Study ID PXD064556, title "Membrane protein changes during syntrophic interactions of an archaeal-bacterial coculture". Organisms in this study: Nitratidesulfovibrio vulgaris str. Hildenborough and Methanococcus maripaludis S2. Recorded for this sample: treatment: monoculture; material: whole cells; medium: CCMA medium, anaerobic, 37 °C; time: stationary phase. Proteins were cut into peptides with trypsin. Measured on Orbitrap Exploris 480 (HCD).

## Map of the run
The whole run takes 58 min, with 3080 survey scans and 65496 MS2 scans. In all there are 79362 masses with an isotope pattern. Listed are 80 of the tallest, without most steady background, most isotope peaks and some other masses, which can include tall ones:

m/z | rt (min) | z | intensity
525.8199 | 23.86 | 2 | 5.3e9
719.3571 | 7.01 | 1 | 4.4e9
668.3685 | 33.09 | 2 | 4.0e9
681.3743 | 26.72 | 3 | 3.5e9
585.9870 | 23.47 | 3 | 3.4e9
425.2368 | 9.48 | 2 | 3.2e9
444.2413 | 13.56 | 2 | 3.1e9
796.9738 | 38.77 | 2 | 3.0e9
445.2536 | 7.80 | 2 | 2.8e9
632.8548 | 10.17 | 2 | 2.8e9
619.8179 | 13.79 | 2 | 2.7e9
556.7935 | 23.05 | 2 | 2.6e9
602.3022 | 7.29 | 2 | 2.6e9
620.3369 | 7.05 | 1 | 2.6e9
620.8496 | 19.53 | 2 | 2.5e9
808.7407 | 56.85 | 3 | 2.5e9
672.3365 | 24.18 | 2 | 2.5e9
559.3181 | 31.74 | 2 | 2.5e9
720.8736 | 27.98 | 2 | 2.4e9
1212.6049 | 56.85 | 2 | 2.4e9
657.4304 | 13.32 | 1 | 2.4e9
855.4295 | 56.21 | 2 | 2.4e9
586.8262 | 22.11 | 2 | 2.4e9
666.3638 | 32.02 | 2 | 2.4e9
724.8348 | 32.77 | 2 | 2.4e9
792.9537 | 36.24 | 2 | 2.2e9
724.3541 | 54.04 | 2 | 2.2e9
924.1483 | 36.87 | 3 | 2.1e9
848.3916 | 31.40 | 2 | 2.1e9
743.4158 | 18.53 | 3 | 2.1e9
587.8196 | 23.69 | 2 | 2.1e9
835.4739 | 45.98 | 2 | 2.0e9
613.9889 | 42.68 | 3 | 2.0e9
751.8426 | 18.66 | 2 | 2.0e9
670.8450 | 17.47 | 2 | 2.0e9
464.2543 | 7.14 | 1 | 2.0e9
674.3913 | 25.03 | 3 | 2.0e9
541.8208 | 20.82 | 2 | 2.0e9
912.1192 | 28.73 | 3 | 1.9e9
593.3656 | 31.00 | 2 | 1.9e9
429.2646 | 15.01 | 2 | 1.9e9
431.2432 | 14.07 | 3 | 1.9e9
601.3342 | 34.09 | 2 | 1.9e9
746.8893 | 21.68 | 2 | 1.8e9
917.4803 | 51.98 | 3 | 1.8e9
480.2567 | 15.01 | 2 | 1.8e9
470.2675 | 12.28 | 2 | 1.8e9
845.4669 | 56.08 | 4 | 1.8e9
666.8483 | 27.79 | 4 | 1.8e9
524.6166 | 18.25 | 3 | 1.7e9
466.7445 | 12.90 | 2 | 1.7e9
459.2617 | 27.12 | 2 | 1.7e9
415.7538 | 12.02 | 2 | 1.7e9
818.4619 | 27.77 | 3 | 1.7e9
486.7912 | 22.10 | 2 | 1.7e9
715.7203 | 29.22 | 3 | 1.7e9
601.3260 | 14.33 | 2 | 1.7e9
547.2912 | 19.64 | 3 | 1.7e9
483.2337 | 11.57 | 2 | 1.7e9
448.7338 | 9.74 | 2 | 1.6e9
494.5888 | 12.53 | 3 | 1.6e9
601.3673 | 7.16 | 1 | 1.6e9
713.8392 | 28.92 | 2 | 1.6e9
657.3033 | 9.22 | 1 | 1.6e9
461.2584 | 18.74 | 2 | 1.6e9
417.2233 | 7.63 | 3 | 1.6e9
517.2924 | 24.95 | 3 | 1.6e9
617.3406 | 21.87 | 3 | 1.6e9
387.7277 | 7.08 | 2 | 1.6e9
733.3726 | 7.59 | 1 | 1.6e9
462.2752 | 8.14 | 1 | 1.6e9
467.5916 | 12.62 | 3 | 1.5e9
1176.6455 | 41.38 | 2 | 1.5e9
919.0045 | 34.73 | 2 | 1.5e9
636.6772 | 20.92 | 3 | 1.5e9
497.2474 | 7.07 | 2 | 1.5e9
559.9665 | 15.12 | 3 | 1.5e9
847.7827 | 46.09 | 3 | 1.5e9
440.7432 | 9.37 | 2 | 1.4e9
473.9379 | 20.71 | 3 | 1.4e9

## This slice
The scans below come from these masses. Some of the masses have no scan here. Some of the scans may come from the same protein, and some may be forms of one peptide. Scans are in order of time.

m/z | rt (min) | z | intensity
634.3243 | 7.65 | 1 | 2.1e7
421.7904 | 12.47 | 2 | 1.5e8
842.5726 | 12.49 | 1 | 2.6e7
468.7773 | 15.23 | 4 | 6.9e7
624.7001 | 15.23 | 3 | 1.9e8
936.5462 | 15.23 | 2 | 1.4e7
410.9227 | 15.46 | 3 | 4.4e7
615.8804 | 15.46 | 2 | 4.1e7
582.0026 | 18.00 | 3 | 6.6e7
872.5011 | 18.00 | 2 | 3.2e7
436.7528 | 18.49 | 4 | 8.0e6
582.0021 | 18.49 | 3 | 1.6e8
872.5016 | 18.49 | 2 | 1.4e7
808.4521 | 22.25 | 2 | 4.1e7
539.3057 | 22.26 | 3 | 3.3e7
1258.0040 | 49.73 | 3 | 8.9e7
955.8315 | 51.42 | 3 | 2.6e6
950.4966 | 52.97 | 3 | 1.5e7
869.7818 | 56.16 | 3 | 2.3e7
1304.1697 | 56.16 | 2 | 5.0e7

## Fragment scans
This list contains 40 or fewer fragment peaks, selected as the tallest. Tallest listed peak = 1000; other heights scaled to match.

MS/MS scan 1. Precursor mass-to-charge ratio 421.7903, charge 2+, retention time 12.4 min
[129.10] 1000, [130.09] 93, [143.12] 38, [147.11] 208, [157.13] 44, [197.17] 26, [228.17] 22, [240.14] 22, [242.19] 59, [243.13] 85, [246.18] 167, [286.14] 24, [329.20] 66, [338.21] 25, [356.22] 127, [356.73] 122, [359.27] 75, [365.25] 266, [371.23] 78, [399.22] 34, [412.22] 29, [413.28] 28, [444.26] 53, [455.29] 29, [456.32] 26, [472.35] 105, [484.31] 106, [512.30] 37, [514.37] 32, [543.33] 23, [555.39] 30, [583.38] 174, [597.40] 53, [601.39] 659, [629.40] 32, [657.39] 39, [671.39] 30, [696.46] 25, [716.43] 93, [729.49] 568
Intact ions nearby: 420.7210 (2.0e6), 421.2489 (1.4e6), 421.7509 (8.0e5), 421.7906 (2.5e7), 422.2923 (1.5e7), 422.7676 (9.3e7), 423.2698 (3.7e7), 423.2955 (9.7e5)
Ion assignments: y1-H2O = 129.10; y1-NH3 = 130.09; y1 = 147.11; y2-H2O = 228.17; b2 = 242.19; int EI = 243.13; y2 = 246.18; int EII-H2O = 338.21; int EII = 356.22; y6-NH3++ = 356.73; y3 = 359.27; y6++ = 365.25; b3 = 371.23; parent-NH3++ = 413.28; int EIIV = 455.29; a4 = 456.32; y4 = 472.35; b4 = 484.31; y5-H2O = 583.38; b5 = 597.40; y5 = 601.39; b6 = 696.46; y6 = 729.49
Interpretation: IKEIIVK
Posterior probability: 0.90
From: Conserved hypothetical archaeal protein with 2 CBS domains (MMP0407, Q6M064)

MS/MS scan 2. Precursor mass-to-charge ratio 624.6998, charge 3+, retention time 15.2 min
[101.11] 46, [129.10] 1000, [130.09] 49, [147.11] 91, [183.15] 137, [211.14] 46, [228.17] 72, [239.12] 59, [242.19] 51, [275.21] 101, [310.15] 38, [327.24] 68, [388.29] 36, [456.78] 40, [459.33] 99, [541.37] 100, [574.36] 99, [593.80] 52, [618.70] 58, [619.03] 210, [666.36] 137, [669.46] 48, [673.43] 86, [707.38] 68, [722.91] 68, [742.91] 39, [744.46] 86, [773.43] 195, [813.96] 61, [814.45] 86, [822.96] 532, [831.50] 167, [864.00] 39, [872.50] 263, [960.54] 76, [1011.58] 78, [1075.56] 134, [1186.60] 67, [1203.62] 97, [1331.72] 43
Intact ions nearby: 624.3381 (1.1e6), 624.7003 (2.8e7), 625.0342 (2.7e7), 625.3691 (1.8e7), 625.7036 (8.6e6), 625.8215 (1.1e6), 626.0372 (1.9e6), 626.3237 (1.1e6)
Ion assignments: a1 = 101.11; y1-H2O = 129.10; y1-NH3 = 130.09; y1 = 147.11; b2-NH3 = 211.14; b2 = 228.17; int IK = 242.19; y2 = 275.21; b3 = 327.24; y3 = 388.29; b8++ = 456.78; y4 = 459.33; b5 = 541.37; y5 = 574.36; y11-NH3++ = 593.80; parent-H2O+++ = 618.70; parent-NH3+++ = 619.03; y12++ = 666.36; b6 = 669.46; y6 = 673.43; b13++ = 707.38; y13++ = 722.91; b14++ = 742.91; y7 = 744.46; y14++ = 773.43; y15-H2O++ = 813.96; y15++ = 822.96; y8 = 831.50; y16++ = 872.50; y9 = 960.54; y10 = 1075.56; y11-NH3 = 1186.60; y11 = 1203.62; y12 = 1331.72
Interpretation: KVVTIKQDESAVDALKK
Posterior probability: 0.99
From: Conserved hypothetical archaeal protein with 2 CBS domains (MMP0407, Q6M064)

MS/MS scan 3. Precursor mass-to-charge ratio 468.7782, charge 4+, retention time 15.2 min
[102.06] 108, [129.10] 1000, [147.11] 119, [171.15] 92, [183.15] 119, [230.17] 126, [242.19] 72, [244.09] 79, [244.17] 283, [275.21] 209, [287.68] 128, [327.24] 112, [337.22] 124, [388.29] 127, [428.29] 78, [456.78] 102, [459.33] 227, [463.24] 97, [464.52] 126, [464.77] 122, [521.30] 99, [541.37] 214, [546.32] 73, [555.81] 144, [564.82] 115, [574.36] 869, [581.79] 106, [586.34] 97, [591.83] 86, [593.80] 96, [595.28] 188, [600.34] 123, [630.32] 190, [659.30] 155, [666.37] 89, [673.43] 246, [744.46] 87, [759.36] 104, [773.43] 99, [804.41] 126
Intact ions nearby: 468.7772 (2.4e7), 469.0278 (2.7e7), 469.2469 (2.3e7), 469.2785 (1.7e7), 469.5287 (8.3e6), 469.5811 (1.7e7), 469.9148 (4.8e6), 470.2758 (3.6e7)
Same neutral mass as scan 2, at another charge and at about the same time. Shared peaks include scan 2's y2, y3, y4, y5, y6, y7, y12++ and y14++.
Ion assignments: imm. E = 102.06; y1-H2O = 129.10; y1 = 147.11; y4++ = 230.17; int IK = 242.19; int QD = 244.09; y2 = 275.21; y5++ = 287.68; b3 = 327.24; y6++ = 337.22; y3 = 388.29; b4 = 428.29; b8++ = 456.78; y4 = 459.33; parent-NH3++++ = 464.52; parent-NH3++++ isotope = 464.77; b9++ = 521.30; b5 = 541.37; b10-H2O++ = 555.81; b10++ = 564.82; y5 = 574.36; b11-NH3++ = 591.83; y11-NH3++ = 593.80; b11++ = 600.34; y12++ = 666.37; y6 = 673.43; y7 = 744.46; y14++ = 773.43
Interpretation: KVVTIKQDESAVDALKK
Posterior probability: 0.99
From: Conserved hypothetical archaeal protein with 2 CBS domains (MMP0407, Q6M064)

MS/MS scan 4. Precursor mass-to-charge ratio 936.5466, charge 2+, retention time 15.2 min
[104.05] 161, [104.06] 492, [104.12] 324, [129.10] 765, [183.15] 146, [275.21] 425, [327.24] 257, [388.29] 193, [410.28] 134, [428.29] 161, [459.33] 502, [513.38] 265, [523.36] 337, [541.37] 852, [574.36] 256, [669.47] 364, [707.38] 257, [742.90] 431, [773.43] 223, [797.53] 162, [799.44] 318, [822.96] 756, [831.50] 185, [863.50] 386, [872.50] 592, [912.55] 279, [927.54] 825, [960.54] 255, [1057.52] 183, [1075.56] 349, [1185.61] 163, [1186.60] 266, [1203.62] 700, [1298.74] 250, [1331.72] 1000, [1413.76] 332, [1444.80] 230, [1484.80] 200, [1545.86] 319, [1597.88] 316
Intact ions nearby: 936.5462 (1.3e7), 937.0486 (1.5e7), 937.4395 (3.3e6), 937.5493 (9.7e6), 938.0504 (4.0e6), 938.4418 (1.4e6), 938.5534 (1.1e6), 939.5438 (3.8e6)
Same neutral mass as scan 2, at another charge and at about the same time. Shared peaks include that scan's y8, y9, y10, y11, y12, y14++, y15++ and y16++.
Ion assignments: y1-H2O = 129.10; y2 = 275.21; b3 = 327.24; y3 = 388.29; b4-H2O = 410.28; b4 = 428.29; y4 = 459.33; a5 = 513.38; b5-H2O = 523.36; b5 = 541.37; y5 = 574.36; b6 = 669.47; b13++ = 707.38; b14++ = 742.90; y14++ = 773.43; b7 = 797.53; b15++ = 799.44; y15++ = 822.96; y8 = 831.50; b16++ = 863.50; y16++ = 872.50; b8 = 912.55; parent-H2O++ = 927.54; y9 = 960.54; y10 = 1075.56; y11-H2O = 1185.61; y11-NH3 = 1186.60; y11 = 1203.62; b12 = 1298.74; y12 = 1331.72; b13 = 1413.76; y13 = 1444.80; b14 = 1484.80; y14 = 1545.86; b15 = 1597.88
Interpretation: KVVTIKQDESAVDALKK
Posterior probability: 0.99
From: Conserved hypothetical archaeal protein with 2 CBS domains (MMP0407, Q6M064)

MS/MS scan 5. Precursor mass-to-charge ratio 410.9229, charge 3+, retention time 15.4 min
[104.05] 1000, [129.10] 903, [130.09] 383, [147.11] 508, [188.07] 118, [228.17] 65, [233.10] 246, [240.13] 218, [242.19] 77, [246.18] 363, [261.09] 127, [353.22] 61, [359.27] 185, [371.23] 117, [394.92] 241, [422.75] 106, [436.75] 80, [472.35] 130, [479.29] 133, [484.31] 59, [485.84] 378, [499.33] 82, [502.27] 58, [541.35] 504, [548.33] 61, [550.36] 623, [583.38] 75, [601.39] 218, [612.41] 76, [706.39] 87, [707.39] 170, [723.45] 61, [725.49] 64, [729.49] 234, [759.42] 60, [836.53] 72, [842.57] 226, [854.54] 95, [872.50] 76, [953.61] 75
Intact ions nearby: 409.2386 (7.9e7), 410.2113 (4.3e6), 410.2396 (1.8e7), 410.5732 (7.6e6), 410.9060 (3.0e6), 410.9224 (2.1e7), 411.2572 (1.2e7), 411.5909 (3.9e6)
Compared with scan 1, the neutral mass is about 388.18 Da heavier. Shared peaks include scan 1's y1, y2, y3, y4, y5 and y6. Shifted by that mass: scan 1's b3 to 759.42 (b6 here), b4 to 872.50 (b7 here).
Ion assignments: imm. M = 104.05; y1-H2O = 129.10; y1-NH3 = 130.09; y1 = 147.11; y2-H2O = 228.17; a2 = 233.10; int KI = 242.19; y2 = 246.18; b2 = 261.09; int EKI-H2O = 353.22; y3 = 359.27; int EKI = 371.23; b7++ = 436.75; y4 = 472.35; int IKEI = 484.31; y8++ = 485.84; int EKIK = 499.33; b4 = 502.27; y9-H2O++ = 541.35; y9++ = 550.36; y5-H2O = 583.38; y5 = 601.39; y6 = 729.49; b6 = 759.42; y7 = 842.57; b7 = 872.50
Interpretation: MEKIKEIIVK
Posterior probability: 0.99
From: Conserved hypothetical archaeal protein with 2 CBS domains (MMP0407, Q6M064)

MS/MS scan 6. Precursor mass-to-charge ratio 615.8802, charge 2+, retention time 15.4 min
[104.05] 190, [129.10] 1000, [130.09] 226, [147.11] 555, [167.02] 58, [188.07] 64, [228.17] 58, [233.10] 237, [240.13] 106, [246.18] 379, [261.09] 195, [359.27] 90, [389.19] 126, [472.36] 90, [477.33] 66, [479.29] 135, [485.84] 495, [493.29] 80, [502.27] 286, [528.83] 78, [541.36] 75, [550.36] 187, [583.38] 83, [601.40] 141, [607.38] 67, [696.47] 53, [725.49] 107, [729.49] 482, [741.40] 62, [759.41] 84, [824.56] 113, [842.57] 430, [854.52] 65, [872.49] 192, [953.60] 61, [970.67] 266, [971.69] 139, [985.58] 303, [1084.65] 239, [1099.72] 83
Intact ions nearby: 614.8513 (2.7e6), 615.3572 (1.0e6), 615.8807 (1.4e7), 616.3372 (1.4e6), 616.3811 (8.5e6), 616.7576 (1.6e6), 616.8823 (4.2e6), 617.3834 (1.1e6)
Same neutral mass as scan 5, in a different charge state and at about the same time. Shared peaks include scan 5's y2, y3, y4, y5, y6, y7, y8++ and y9++.
Ion assignments: imm. M = 104.05; y1-H2O = 129.10; y1-NH3 = 130.09; y1 = 147.11; y2-H2O = 228.17; a2 = 233.10; y2 = 246.18; b2 = 261.09; y3 = 359.27; b3 = 389.19; y4 = 472.36; y8-NH3++ = 477.33; y8++ = 485.84; b8++ = 493.29; b4 = 502.27; y9-H2O++ = 541.36; y9++ = 550.36; y5-H2O = 583.38; y5 = 601.40; y6 = 729.49; b6-H2O = 741.40; b6 = 759.41; y7-H2O = 824.56; y7 = 842.57; b7 = 872.49; y8 = 970.67; b8 = 985.58; b9 = 1084.65; y9 = 1099.72
Interpretation: MEKIKEIIVK
Posterior probability: 0.99
From: Conserved hypothetical archaeal protein with 2 CBS domains (MMP0407, Q6M064)

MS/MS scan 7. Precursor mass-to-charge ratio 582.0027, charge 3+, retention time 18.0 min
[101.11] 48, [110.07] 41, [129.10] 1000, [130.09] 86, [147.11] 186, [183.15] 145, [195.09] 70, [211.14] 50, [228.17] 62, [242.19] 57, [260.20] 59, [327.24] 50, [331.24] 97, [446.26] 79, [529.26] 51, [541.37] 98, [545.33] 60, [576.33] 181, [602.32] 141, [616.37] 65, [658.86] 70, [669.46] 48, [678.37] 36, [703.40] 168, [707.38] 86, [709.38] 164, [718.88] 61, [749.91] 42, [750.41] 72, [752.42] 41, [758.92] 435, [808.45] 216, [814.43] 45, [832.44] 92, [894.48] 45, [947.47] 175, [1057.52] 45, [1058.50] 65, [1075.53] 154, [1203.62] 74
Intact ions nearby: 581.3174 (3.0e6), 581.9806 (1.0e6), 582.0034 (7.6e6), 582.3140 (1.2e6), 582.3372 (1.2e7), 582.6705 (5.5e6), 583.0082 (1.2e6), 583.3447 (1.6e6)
Against scan 2, the neutral mass is about 128.09 Da lighter. Recurring here: scan 2's b2, b3, b5, b6, b13++ and y1. Moved by the same mass: scan 2's y3 to 260.20 (y2 here), y4 to 331.24 (y3 here), y5 to 446.26 (y4 here), y6 to 545.33 (y5 here), y7 to 616.37 (y6 here).
Ion assignments: a1 = 101.11; y1-H2O = 129.10; y1-NH3 = 130.09; y1 = 147.11; b2-NH3 = 211.14; b2 = 228.17; y2-H2O = 242.19; y2 = 260.20; b3 = 327.24; y3 = 331.24; y4 = 446.26; y10-H2O++ = 529.26; b5 = 541.37; y5 = 545.33; parent-NH3+++ = 576.33; y11++ = 602.32; y6 = 616.37; y12++ = 658.86; b6 = 669.46; y7 = 703.40; b13++ = 707.38; y13++ = 709.38; y14-H2O++ = 749.91; y14-NH3++ = 750.41; y14++ = 758.92; y15++ = 808.45; y8-H2O = 814.43; y8 = 832.44; y9 = 947.47; y10-H2O = 1057.52; y10-NH3 = 1058.50; y10 = 1075.53; y11 = 1203.62
Interpretation: KVVTIKQDESAVDALK
Posterior probability: 0.99
From: Conserved hypothetical archaeal protein with 2 CBS domains (MMP0407, Q6M064)

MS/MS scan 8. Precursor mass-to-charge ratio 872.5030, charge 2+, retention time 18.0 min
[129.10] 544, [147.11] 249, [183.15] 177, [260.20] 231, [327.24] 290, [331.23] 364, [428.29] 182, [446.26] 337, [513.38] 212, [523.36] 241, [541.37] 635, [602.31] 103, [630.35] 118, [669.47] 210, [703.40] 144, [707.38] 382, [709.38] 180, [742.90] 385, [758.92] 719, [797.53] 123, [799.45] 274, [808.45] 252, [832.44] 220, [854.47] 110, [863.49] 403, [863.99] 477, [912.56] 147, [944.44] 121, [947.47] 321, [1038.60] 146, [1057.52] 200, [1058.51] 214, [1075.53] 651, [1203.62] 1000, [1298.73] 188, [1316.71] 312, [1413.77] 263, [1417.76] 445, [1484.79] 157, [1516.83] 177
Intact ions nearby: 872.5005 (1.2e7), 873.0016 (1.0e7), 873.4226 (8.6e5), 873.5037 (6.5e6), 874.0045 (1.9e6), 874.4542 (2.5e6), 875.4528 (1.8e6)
Same neutral mass as scan 7, at another charge and at about the same time. Recurring here: that scan's y8, y9, y10, y11, y11++, y13++, y14++ and y15++.
Ion assignments: y1-H2O = 129.10; y1 = 147.11; y2 = 260.20; b3 = 327.24; y3 = 331.23; b4 = 428.29; y4 = 446.26; a5 = 513.38; b5-H2O = 523.36; b5 = 541.37; y11++ = 602.31; b6 = 669.47; y7 = 703.40; b13++ = 707.38; y13++ = 709.38; b14++ = 742.90; y14++ = 758.92; b7 = 797.53; b15++ = 799.45; y15++ = 808.45; y8 = 832.44; parent-H2O++ = 863.49; parent-NH3++ = 863.99; b8 = 912.56; y9 = 947.47; y10-H2O = 1057.52; y10-NH3 = 1058.51; y10 = 1075.53; y11 = 1203.62; b12 = 1298.73; y12 = 1316.71; b13 = 1413.77; y13 = 1417.76; b14 = 1484.79; y14 = 1516.83
Interpretation: KVVTIKQDESAVDALK
Posterior probability: 0.99
From: Conserved hypothetical archaeal protein with 2 CBS domains (MMP0407, Q6M064)

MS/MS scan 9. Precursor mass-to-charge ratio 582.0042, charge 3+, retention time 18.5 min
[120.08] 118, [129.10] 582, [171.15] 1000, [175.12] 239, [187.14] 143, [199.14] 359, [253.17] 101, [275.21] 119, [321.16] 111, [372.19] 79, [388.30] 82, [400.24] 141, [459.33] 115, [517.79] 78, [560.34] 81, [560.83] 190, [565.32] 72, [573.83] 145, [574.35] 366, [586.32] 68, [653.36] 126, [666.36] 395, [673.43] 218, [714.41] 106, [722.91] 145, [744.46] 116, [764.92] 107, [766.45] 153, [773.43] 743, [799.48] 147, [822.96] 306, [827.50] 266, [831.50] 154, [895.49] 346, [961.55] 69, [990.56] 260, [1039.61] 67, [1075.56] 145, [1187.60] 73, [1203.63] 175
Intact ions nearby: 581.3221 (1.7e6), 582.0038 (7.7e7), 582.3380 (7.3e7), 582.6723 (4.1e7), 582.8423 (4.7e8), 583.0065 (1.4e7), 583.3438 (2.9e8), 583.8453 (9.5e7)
Compared with scan 2, the neutral mass is about 128.09 Da lighter. Shared peaks include scan 2's y7, y8, y10, y11, y12++, y13++, y14++ and y15++.
Ion assignments: y1-H2O = 129.10; a2 = 171.15; b2 = 199.14; y2 = 275.21; int KQD = 372.19; y3 = 388.30; y4 = 459.33; y5 = 574.35; y12++ = 666.36; y6 = 673.43; y13++ = 722.91; y7 = 744.46; y14-NH3++ = 764.92; b7-H2O = 766.45; y14++ = 773.43; y15++ = 822.96; y8 = 831.50; b8-H2O = 895.49; y10 = 1075.56; y11 = 1203.63
Interpretation: VVTIKQDESAVDALKK
Posterior probability: 0.99
From: Conserved hypothetical archaeal protein with 2 CBS domains (MMP0407, Q6M064)
Probably co-isolated: LREITTIYR [z=2] - y1 = 175.12; y5 = 653.36; b6 = 714.41; b7 = 827.50; b8 = 990.56

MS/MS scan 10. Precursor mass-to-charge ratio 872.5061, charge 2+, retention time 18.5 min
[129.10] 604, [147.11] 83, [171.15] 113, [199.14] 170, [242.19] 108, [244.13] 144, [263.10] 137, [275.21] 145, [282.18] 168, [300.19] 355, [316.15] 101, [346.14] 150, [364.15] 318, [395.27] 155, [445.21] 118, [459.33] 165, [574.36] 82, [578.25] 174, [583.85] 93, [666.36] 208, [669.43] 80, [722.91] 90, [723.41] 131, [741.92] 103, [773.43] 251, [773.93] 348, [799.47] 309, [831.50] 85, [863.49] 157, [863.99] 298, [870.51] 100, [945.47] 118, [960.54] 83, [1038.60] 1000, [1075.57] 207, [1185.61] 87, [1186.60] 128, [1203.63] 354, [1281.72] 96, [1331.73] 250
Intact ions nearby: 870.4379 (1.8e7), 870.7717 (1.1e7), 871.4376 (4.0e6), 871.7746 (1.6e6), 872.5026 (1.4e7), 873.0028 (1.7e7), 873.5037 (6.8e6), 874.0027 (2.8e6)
Same neutral mass as scan 9, in a different charge state and at about the same time. Shared peaks include that scan's y4, y5, y8, y10, y11, y12++, y13++ and y14++.
Ion assignments: y1-H2O = 129.10; y1 = 147.11; a2 = 171.15; b2 = 199.14; int IK = 242.19; y2 = 275.21; b3-H2O = 282.18; b3 = 300.19; b4-H2O = 395.27; y4 = 459.33; y5 = 574.36; y12++ = 666.36; b6 = 669.43; y13++ = 722.91; y13++ isotope = 723.41; y14++ = 773.43; y14++ isotope = 773.93; y8 = 831.50; parent-H2O++ = 863.49; parent-NH3++ = 863.99; y9 = 960.54; y10 = 1075.57; y11-H2O = 1185.61; y11-NH3 = 1186.60; y11 = 1203.63; y12 = 1331.73
Interpretation: VVTIKQDESAVDALKK
Posterior probability: 0.90
From: Conserved hypothetical archaeal protein with 2 CBS domains (MMP0407, Q6M064)
Probably co-isolated: FDTVDKPAAPAAATQLK [z=2] - b2 = 263.10; b3 = 364.15; b5 = 578.25; y8 = 799.47; y9 = 870.51; b9 = 945.47; y11 = 1038.60; y13 = 1281.72

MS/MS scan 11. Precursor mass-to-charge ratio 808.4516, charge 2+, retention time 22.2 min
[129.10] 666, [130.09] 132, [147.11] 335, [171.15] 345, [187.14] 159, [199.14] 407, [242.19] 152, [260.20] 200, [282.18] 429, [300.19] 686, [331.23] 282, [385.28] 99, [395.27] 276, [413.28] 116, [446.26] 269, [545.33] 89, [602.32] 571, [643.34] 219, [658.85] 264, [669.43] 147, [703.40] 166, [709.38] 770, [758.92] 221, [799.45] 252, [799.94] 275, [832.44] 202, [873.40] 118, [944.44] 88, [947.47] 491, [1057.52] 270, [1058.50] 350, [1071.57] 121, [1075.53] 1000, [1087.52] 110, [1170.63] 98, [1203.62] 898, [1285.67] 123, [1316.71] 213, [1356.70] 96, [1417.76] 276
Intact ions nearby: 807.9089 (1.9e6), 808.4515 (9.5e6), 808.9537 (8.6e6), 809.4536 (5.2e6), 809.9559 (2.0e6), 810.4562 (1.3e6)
Relative to scan 7, this peptide measures about 128.10 Da lighter. Shared peaks include scan 7's y8, y9, y10, y11, y11++, y12++, y13++ and y14++. Moved by the same mass, divided by the ion's charge: that scan's b3 to 199.14 (b2 here), b5 to 413.28 (b4 here), b13++ to 643.34 (b12++ here).
Ion assignments: y1-H2O = 129.10; y1-NH3 = 130.09; y1 = 147.11; a2 = 171.15; b2 = 199.14; y2-H2O = 242.19; y2 = 260.20; b3-H2O = 282.18; b3 = 300.19; y3 = 331.23; a4 = 385.28; b4-H2O = 395.27; b4 = 413.28; y4 = 446.26; y5 = 545.33; y11++ = 602.32; b12++ = 643.34; y12++ = 658.85; b6 = 669.43; y7 = 703.40; y13++ = 709.38; y14++ = 758.92; parent-H2O++ = 799.45; parent-NH3++ = 799.94; y8 = 832.44; y9 = 947.47; y10-H2O = 1057.52; y10-NH3 = 1058.50; b10 = 1071.57; y10 = 1075.53; b11 = 1170.63; y11 = 1203.62; b12 = 1285.67; y12 = 1316.71; b13 = 1356.70; y13 = 1417.76
Interpretation: VVTIKQDESAVDALK
Posterior probability: 0.99
From: Conserved hypothetical archaeal protein with 2 CBS domains (MMP0407, Q6M064)

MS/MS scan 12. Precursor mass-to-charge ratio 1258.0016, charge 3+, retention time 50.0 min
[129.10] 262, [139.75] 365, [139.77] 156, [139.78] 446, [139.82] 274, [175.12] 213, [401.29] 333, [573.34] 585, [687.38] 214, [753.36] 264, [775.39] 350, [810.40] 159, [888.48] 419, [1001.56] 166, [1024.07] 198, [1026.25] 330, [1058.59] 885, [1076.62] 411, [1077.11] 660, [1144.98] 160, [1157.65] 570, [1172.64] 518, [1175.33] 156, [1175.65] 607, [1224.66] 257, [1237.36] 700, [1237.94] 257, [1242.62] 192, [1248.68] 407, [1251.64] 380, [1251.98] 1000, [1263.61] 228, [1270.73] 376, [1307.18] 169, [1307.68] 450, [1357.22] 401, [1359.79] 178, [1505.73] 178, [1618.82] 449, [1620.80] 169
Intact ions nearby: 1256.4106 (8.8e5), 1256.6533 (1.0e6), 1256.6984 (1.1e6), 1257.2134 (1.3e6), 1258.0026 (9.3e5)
Ion assignments: y1 = 175.12; y3 = 401.29; y5 = 573.34; y7 = 775.39; y8 = 888.48; y9 = 1001.56; y10 = 1058.59; y11 = 1157.65; b22-H2O++ = 1242.62; b22++ = 1251.64; parent-H2O+++ = 1251.98; y12 = 1270.73
Interpretation: MDLHGDGREIINQLPVVNSENK(+42.01)LVGILSDGDILR
Posterior probability: 0.85
From: a variant or close relative of Conserved hypothetical archaeal protein with 2 CBS domains (MMP0407, Q6M064)

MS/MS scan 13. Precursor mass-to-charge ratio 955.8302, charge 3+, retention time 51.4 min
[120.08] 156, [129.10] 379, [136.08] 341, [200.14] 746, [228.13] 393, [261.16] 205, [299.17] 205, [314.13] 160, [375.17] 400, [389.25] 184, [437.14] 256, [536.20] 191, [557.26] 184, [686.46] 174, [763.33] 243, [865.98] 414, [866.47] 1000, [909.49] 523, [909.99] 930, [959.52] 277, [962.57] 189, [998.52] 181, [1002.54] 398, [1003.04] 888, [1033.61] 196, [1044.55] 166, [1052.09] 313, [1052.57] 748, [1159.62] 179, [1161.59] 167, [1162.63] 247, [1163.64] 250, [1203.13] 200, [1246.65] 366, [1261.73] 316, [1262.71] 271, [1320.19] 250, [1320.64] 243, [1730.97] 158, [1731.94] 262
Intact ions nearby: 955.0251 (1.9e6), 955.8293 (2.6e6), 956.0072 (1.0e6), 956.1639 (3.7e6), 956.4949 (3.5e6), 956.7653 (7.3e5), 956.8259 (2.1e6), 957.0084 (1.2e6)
Ion assignments: imm. F = 120.08; y1-H2O = 129.10; a2 = 200.14; b2 = 228.13; y2 = 261.16; int SPE = 314.13; b3 = 375.17; y3 = 389.25; int M(+15.99)SSD = 437.14; y6 = 686.46; b7 = 763.33; y16++ = 865.98; y17++ = 909.49; y17++ isotope = 909.99; y8 = 962.57; y19++ = 1002.54; y19++ isotope = 1003.04; y9 = 1033.61; y20++ = 1052.09; y11 = 1261.73; y16 = 1730.97
Interpretation: NIM(+15.99)SSDVVSVSPESGVVEAFEALLKNK
Posterior probability: 0.99
From: Conserved hypothetical archaeal protein with 2 CBS domains (MMP0407, Q6M064)

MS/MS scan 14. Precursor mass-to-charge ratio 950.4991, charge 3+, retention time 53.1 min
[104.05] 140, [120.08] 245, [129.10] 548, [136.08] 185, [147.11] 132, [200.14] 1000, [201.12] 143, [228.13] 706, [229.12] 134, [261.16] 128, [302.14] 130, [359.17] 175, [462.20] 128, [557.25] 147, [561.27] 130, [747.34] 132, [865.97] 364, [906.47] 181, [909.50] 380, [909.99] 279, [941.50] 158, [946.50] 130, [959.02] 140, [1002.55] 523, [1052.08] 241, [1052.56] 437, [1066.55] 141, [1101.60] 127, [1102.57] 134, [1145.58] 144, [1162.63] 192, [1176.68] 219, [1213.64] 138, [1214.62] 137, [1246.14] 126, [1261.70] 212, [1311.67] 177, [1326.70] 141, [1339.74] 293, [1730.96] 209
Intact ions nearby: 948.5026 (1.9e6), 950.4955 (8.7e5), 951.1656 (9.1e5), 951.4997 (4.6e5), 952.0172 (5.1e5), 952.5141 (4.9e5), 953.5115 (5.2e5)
Relative to scan 13, the neutral mass is about 15.99 Da lighter. Shared peaks include that scan's b2, y2, y11, y16, y16++, y17++, y19++ and y20++. Moved by the same mass: that scan's b3 to 359.17, b7 to 747.34.
Ion assignments: imm. M = 104.05; imm. F = 120.08; y1-H2O = 129.10; y1 = 147.11; a2 = 200.14; int VE-CO = 201.12; b2 = 228.13; int VE = 229.12; y2 = 261.16; int SDV = 302.14; b3 = 359.17; b7 = 747.34; y16++ = 865.97; y17++ = 909.50; y18++ = 959.02; y19++ = 1002.55; y20++ = 1052.08; y21++ = 1101.60; y10 = 1162.63; y24++ = 1246.14; y11 = 1261.70; y25++ = 1311.67; y16 = 1730.96
Interpretation: NIMSSDVVSVSPESGVVEAFEALLKNK
Posterior probability: 0.90
From: Conserved hypothetical archaeal protein with 2 CBS domains (MMP0407, Q6M064)

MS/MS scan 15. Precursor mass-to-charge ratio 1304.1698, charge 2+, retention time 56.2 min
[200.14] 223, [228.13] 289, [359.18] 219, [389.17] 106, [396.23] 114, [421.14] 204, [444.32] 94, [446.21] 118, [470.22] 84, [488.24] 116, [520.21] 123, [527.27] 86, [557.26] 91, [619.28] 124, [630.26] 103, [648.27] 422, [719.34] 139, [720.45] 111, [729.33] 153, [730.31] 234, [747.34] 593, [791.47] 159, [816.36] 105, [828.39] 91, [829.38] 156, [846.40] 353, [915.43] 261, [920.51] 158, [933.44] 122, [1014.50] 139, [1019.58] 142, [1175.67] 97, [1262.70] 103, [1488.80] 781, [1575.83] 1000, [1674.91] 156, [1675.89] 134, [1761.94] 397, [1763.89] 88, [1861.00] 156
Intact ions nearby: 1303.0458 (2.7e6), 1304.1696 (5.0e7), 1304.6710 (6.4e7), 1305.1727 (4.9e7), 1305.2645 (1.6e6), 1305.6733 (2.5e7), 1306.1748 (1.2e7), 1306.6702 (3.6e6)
Relative to scan 14, the neutral mass is about 242.15 Da lighter. Recurring here: that scan's b2, b3 and b7. Shifted by that mass: scan 14's y16 to 1488.80 (y14 here).
Ion assignments: a2 = 200.14; b2 = 228.13; b3 = 359.18; int SSDV = 389.17; int MSSD = 421.14; y4 = 444.32; b4 = 446.21; int PESGV = 470.22; b6-H2O = 630.26; b6 = 648.27; a7 = 719.34; b7-H2O = 729.33; b7-NH3 = 730.31; b7 = 747.34; y7 = 791.47; b8-H2O = 828.39; b8-NH3 = 829.38; b8 = 846.40; b9-H2O = 915.43; y8 = 920.51; b9 = 933.44; b10-H2O = 1014.50; y9 = 1019.58; y11 = 1175.67; y12 = 1262.70; y14 = 1488.80; y15 = 1575.83; y16 = 1674.91; y17 = 1761.94; y18 = 1861.00
Interpretation: NIMSSDVVSVSPESGVVEAFEALLK
Posterior probability: 0.99
From: Conserved hypothetical archaeal protein with 2 CBS domains (MMP0407, Q6M064)

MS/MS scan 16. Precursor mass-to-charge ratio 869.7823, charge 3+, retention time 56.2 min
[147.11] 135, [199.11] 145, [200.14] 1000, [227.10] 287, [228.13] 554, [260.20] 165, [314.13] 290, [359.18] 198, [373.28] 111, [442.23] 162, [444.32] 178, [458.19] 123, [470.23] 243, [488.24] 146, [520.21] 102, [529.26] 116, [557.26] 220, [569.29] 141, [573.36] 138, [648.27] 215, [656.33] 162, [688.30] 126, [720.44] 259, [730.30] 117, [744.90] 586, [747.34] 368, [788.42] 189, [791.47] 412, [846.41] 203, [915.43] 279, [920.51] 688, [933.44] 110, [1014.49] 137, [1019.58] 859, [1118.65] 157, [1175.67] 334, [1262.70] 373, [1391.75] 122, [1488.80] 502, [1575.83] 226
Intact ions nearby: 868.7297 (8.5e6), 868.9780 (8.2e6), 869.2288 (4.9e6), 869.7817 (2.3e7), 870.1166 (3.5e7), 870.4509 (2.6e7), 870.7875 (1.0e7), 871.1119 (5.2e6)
The same neutral mass as scan 15, at another charge and at about the same time. Shared peaks include scan 15's y4, y7, y8, y9, y11, y12, y14 and y15.
Ion assignments: y1 = 147.11; int PE-CO = 199.11; a2 = 200.14; int PE = 227.10; b2 = 228.13; y2 = 260.20; int SPE = 314.13; b3 = 359.18; y3 = 373.28; y4 = 444.32; int PESGV = 470.23; int PESGVV = 569.29; y5 = 573.36; b6 = 648.27; y6 = 720.44; b7-NH3 = 730.30; y14++ = 744.90; b7 = 747.34; y15++ = 788.42; y7 = 791.47; b8 = 846.41; b9-H2O = 915.43; y8 = 920.51; b9 = 933.44; b10-H2O = 1014.49; y9 = 1019.58; y10 = 1118.65; y11 = 1175.67; y12 = 1262.70; y13 = 1391.75; y14 = 1488.80; y15 = 1575.83
Interpretation: NIMSSDVVSVSPESGVVEAFEALLK
Posterior probability: 0.99
From: Conserved hypothetical archaeal protein with 2 CBS domains (MMP0407, Q6M064)

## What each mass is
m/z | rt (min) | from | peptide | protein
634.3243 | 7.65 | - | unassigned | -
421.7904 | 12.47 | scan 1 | IKEIIVK | Conserved hypothetical archaeal protein with 2 CBS domains (Q6M064)
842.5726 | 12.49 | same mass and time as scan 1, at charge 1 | IKEIIVK | Conserved hypothetical archaeal protein with 2 CBS domains (Q6M064)
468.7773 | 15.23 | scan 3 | KVVTIKQDESAVDALKK | Conserved hypothetical archaeal protein with 2 CBS domains (Q6M064)
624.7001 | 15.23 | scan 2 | KVVTIKQDESAVDALKK | Conserved hypothetical archaeal protein with 2 CBS domains (Q6M064)
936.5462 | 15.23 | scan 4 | KVVTIKQDESAVDALKK | Conserved hypothetical archaeal protein with 2 CBS domains (Q6M064)
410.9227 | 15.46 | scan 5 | MEKIKEIIVK | Conserved hypothetical archaeal protein with 2 CBS domains (Q6M064)
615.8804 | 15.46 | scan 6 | MEKIKEIIVK | Conserved hypothetical archaeal protein with 2 CBS domains (Q6M064)
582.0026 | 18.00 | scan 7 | KVVTIKQDESAVDALK | Conserved hypothetical archaeal protein with 2 CBS domains (Q6M064)
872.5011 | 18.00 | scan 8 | KVVTIKQDESAVDALK | Conserved hypothetical archaeal protein with 2 CBS domains (Q6M064)
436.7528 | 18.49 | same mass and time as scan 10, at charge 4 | VVTIKQDESAVDALKK | Conserved hypothetical archaeal protein with 2 CBS domains (Q6M064)
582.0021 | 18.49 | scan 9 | VVTIKQDESAVDALKK | Conserved hypothetical archaeal protein with 2 CBS domains (Q6M064)
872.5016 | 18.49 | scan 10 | VVTIKQDESAVDALKK | Conserved hypothetical archaeal protein with 2 CBS domains (Q6M064)
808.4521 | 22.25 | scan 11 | VVTIKQDESAVDALK | Conserved hypothetical archaeal protein with 2 CBS domains (Q6M064)
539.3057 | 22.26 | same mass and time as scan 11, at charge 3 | VVTIKQDESAVDALK | Conserved hypothetical archaeal protein with 2 CBS domains (Q6M064)
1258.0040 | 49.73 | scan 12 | MDLHGDGREIINQLPVVNSENK(+42.01)LVGILSDGDILR | a variant or close relative of Conserved hypothetical archaeal protein with 2 CBS domains (Q6M064)
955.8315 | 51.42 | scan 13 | NIM(+15.99)SSDVVSVSPESGVVEAFEALLKNK | Conserved hypothetical archaeal protein with 2 CBS domains (Q6M064)
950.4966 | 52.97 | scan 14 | NIMSSDVVSVSPESGVVEAFEALLKNK | Conserved hypothetical archaeal protein with 2 CBS domains (Q6M064)
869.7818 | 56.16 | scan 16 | NIMSSDVVSVSPESGVVEAFEALLK | Conserved hypothetical archaeal protein with 2 CBS domains (Q6M064)
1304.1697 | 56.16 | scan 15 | NIMSSDVVSVSPESGVVEAFEALLK | Conserved hypothetical archaeal protein with 2 CBS domains (Q6M064)

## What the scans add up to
- Scans 1, 2, 3, 4, 5, 6, 7, 8, 9, 10, 11, 12, 13, 14, 15 and 16: 9 peptides of Conserved hypothetical archaeal protein with 2 CBS domains (MMP0407, Q6M064) or of its close relatives.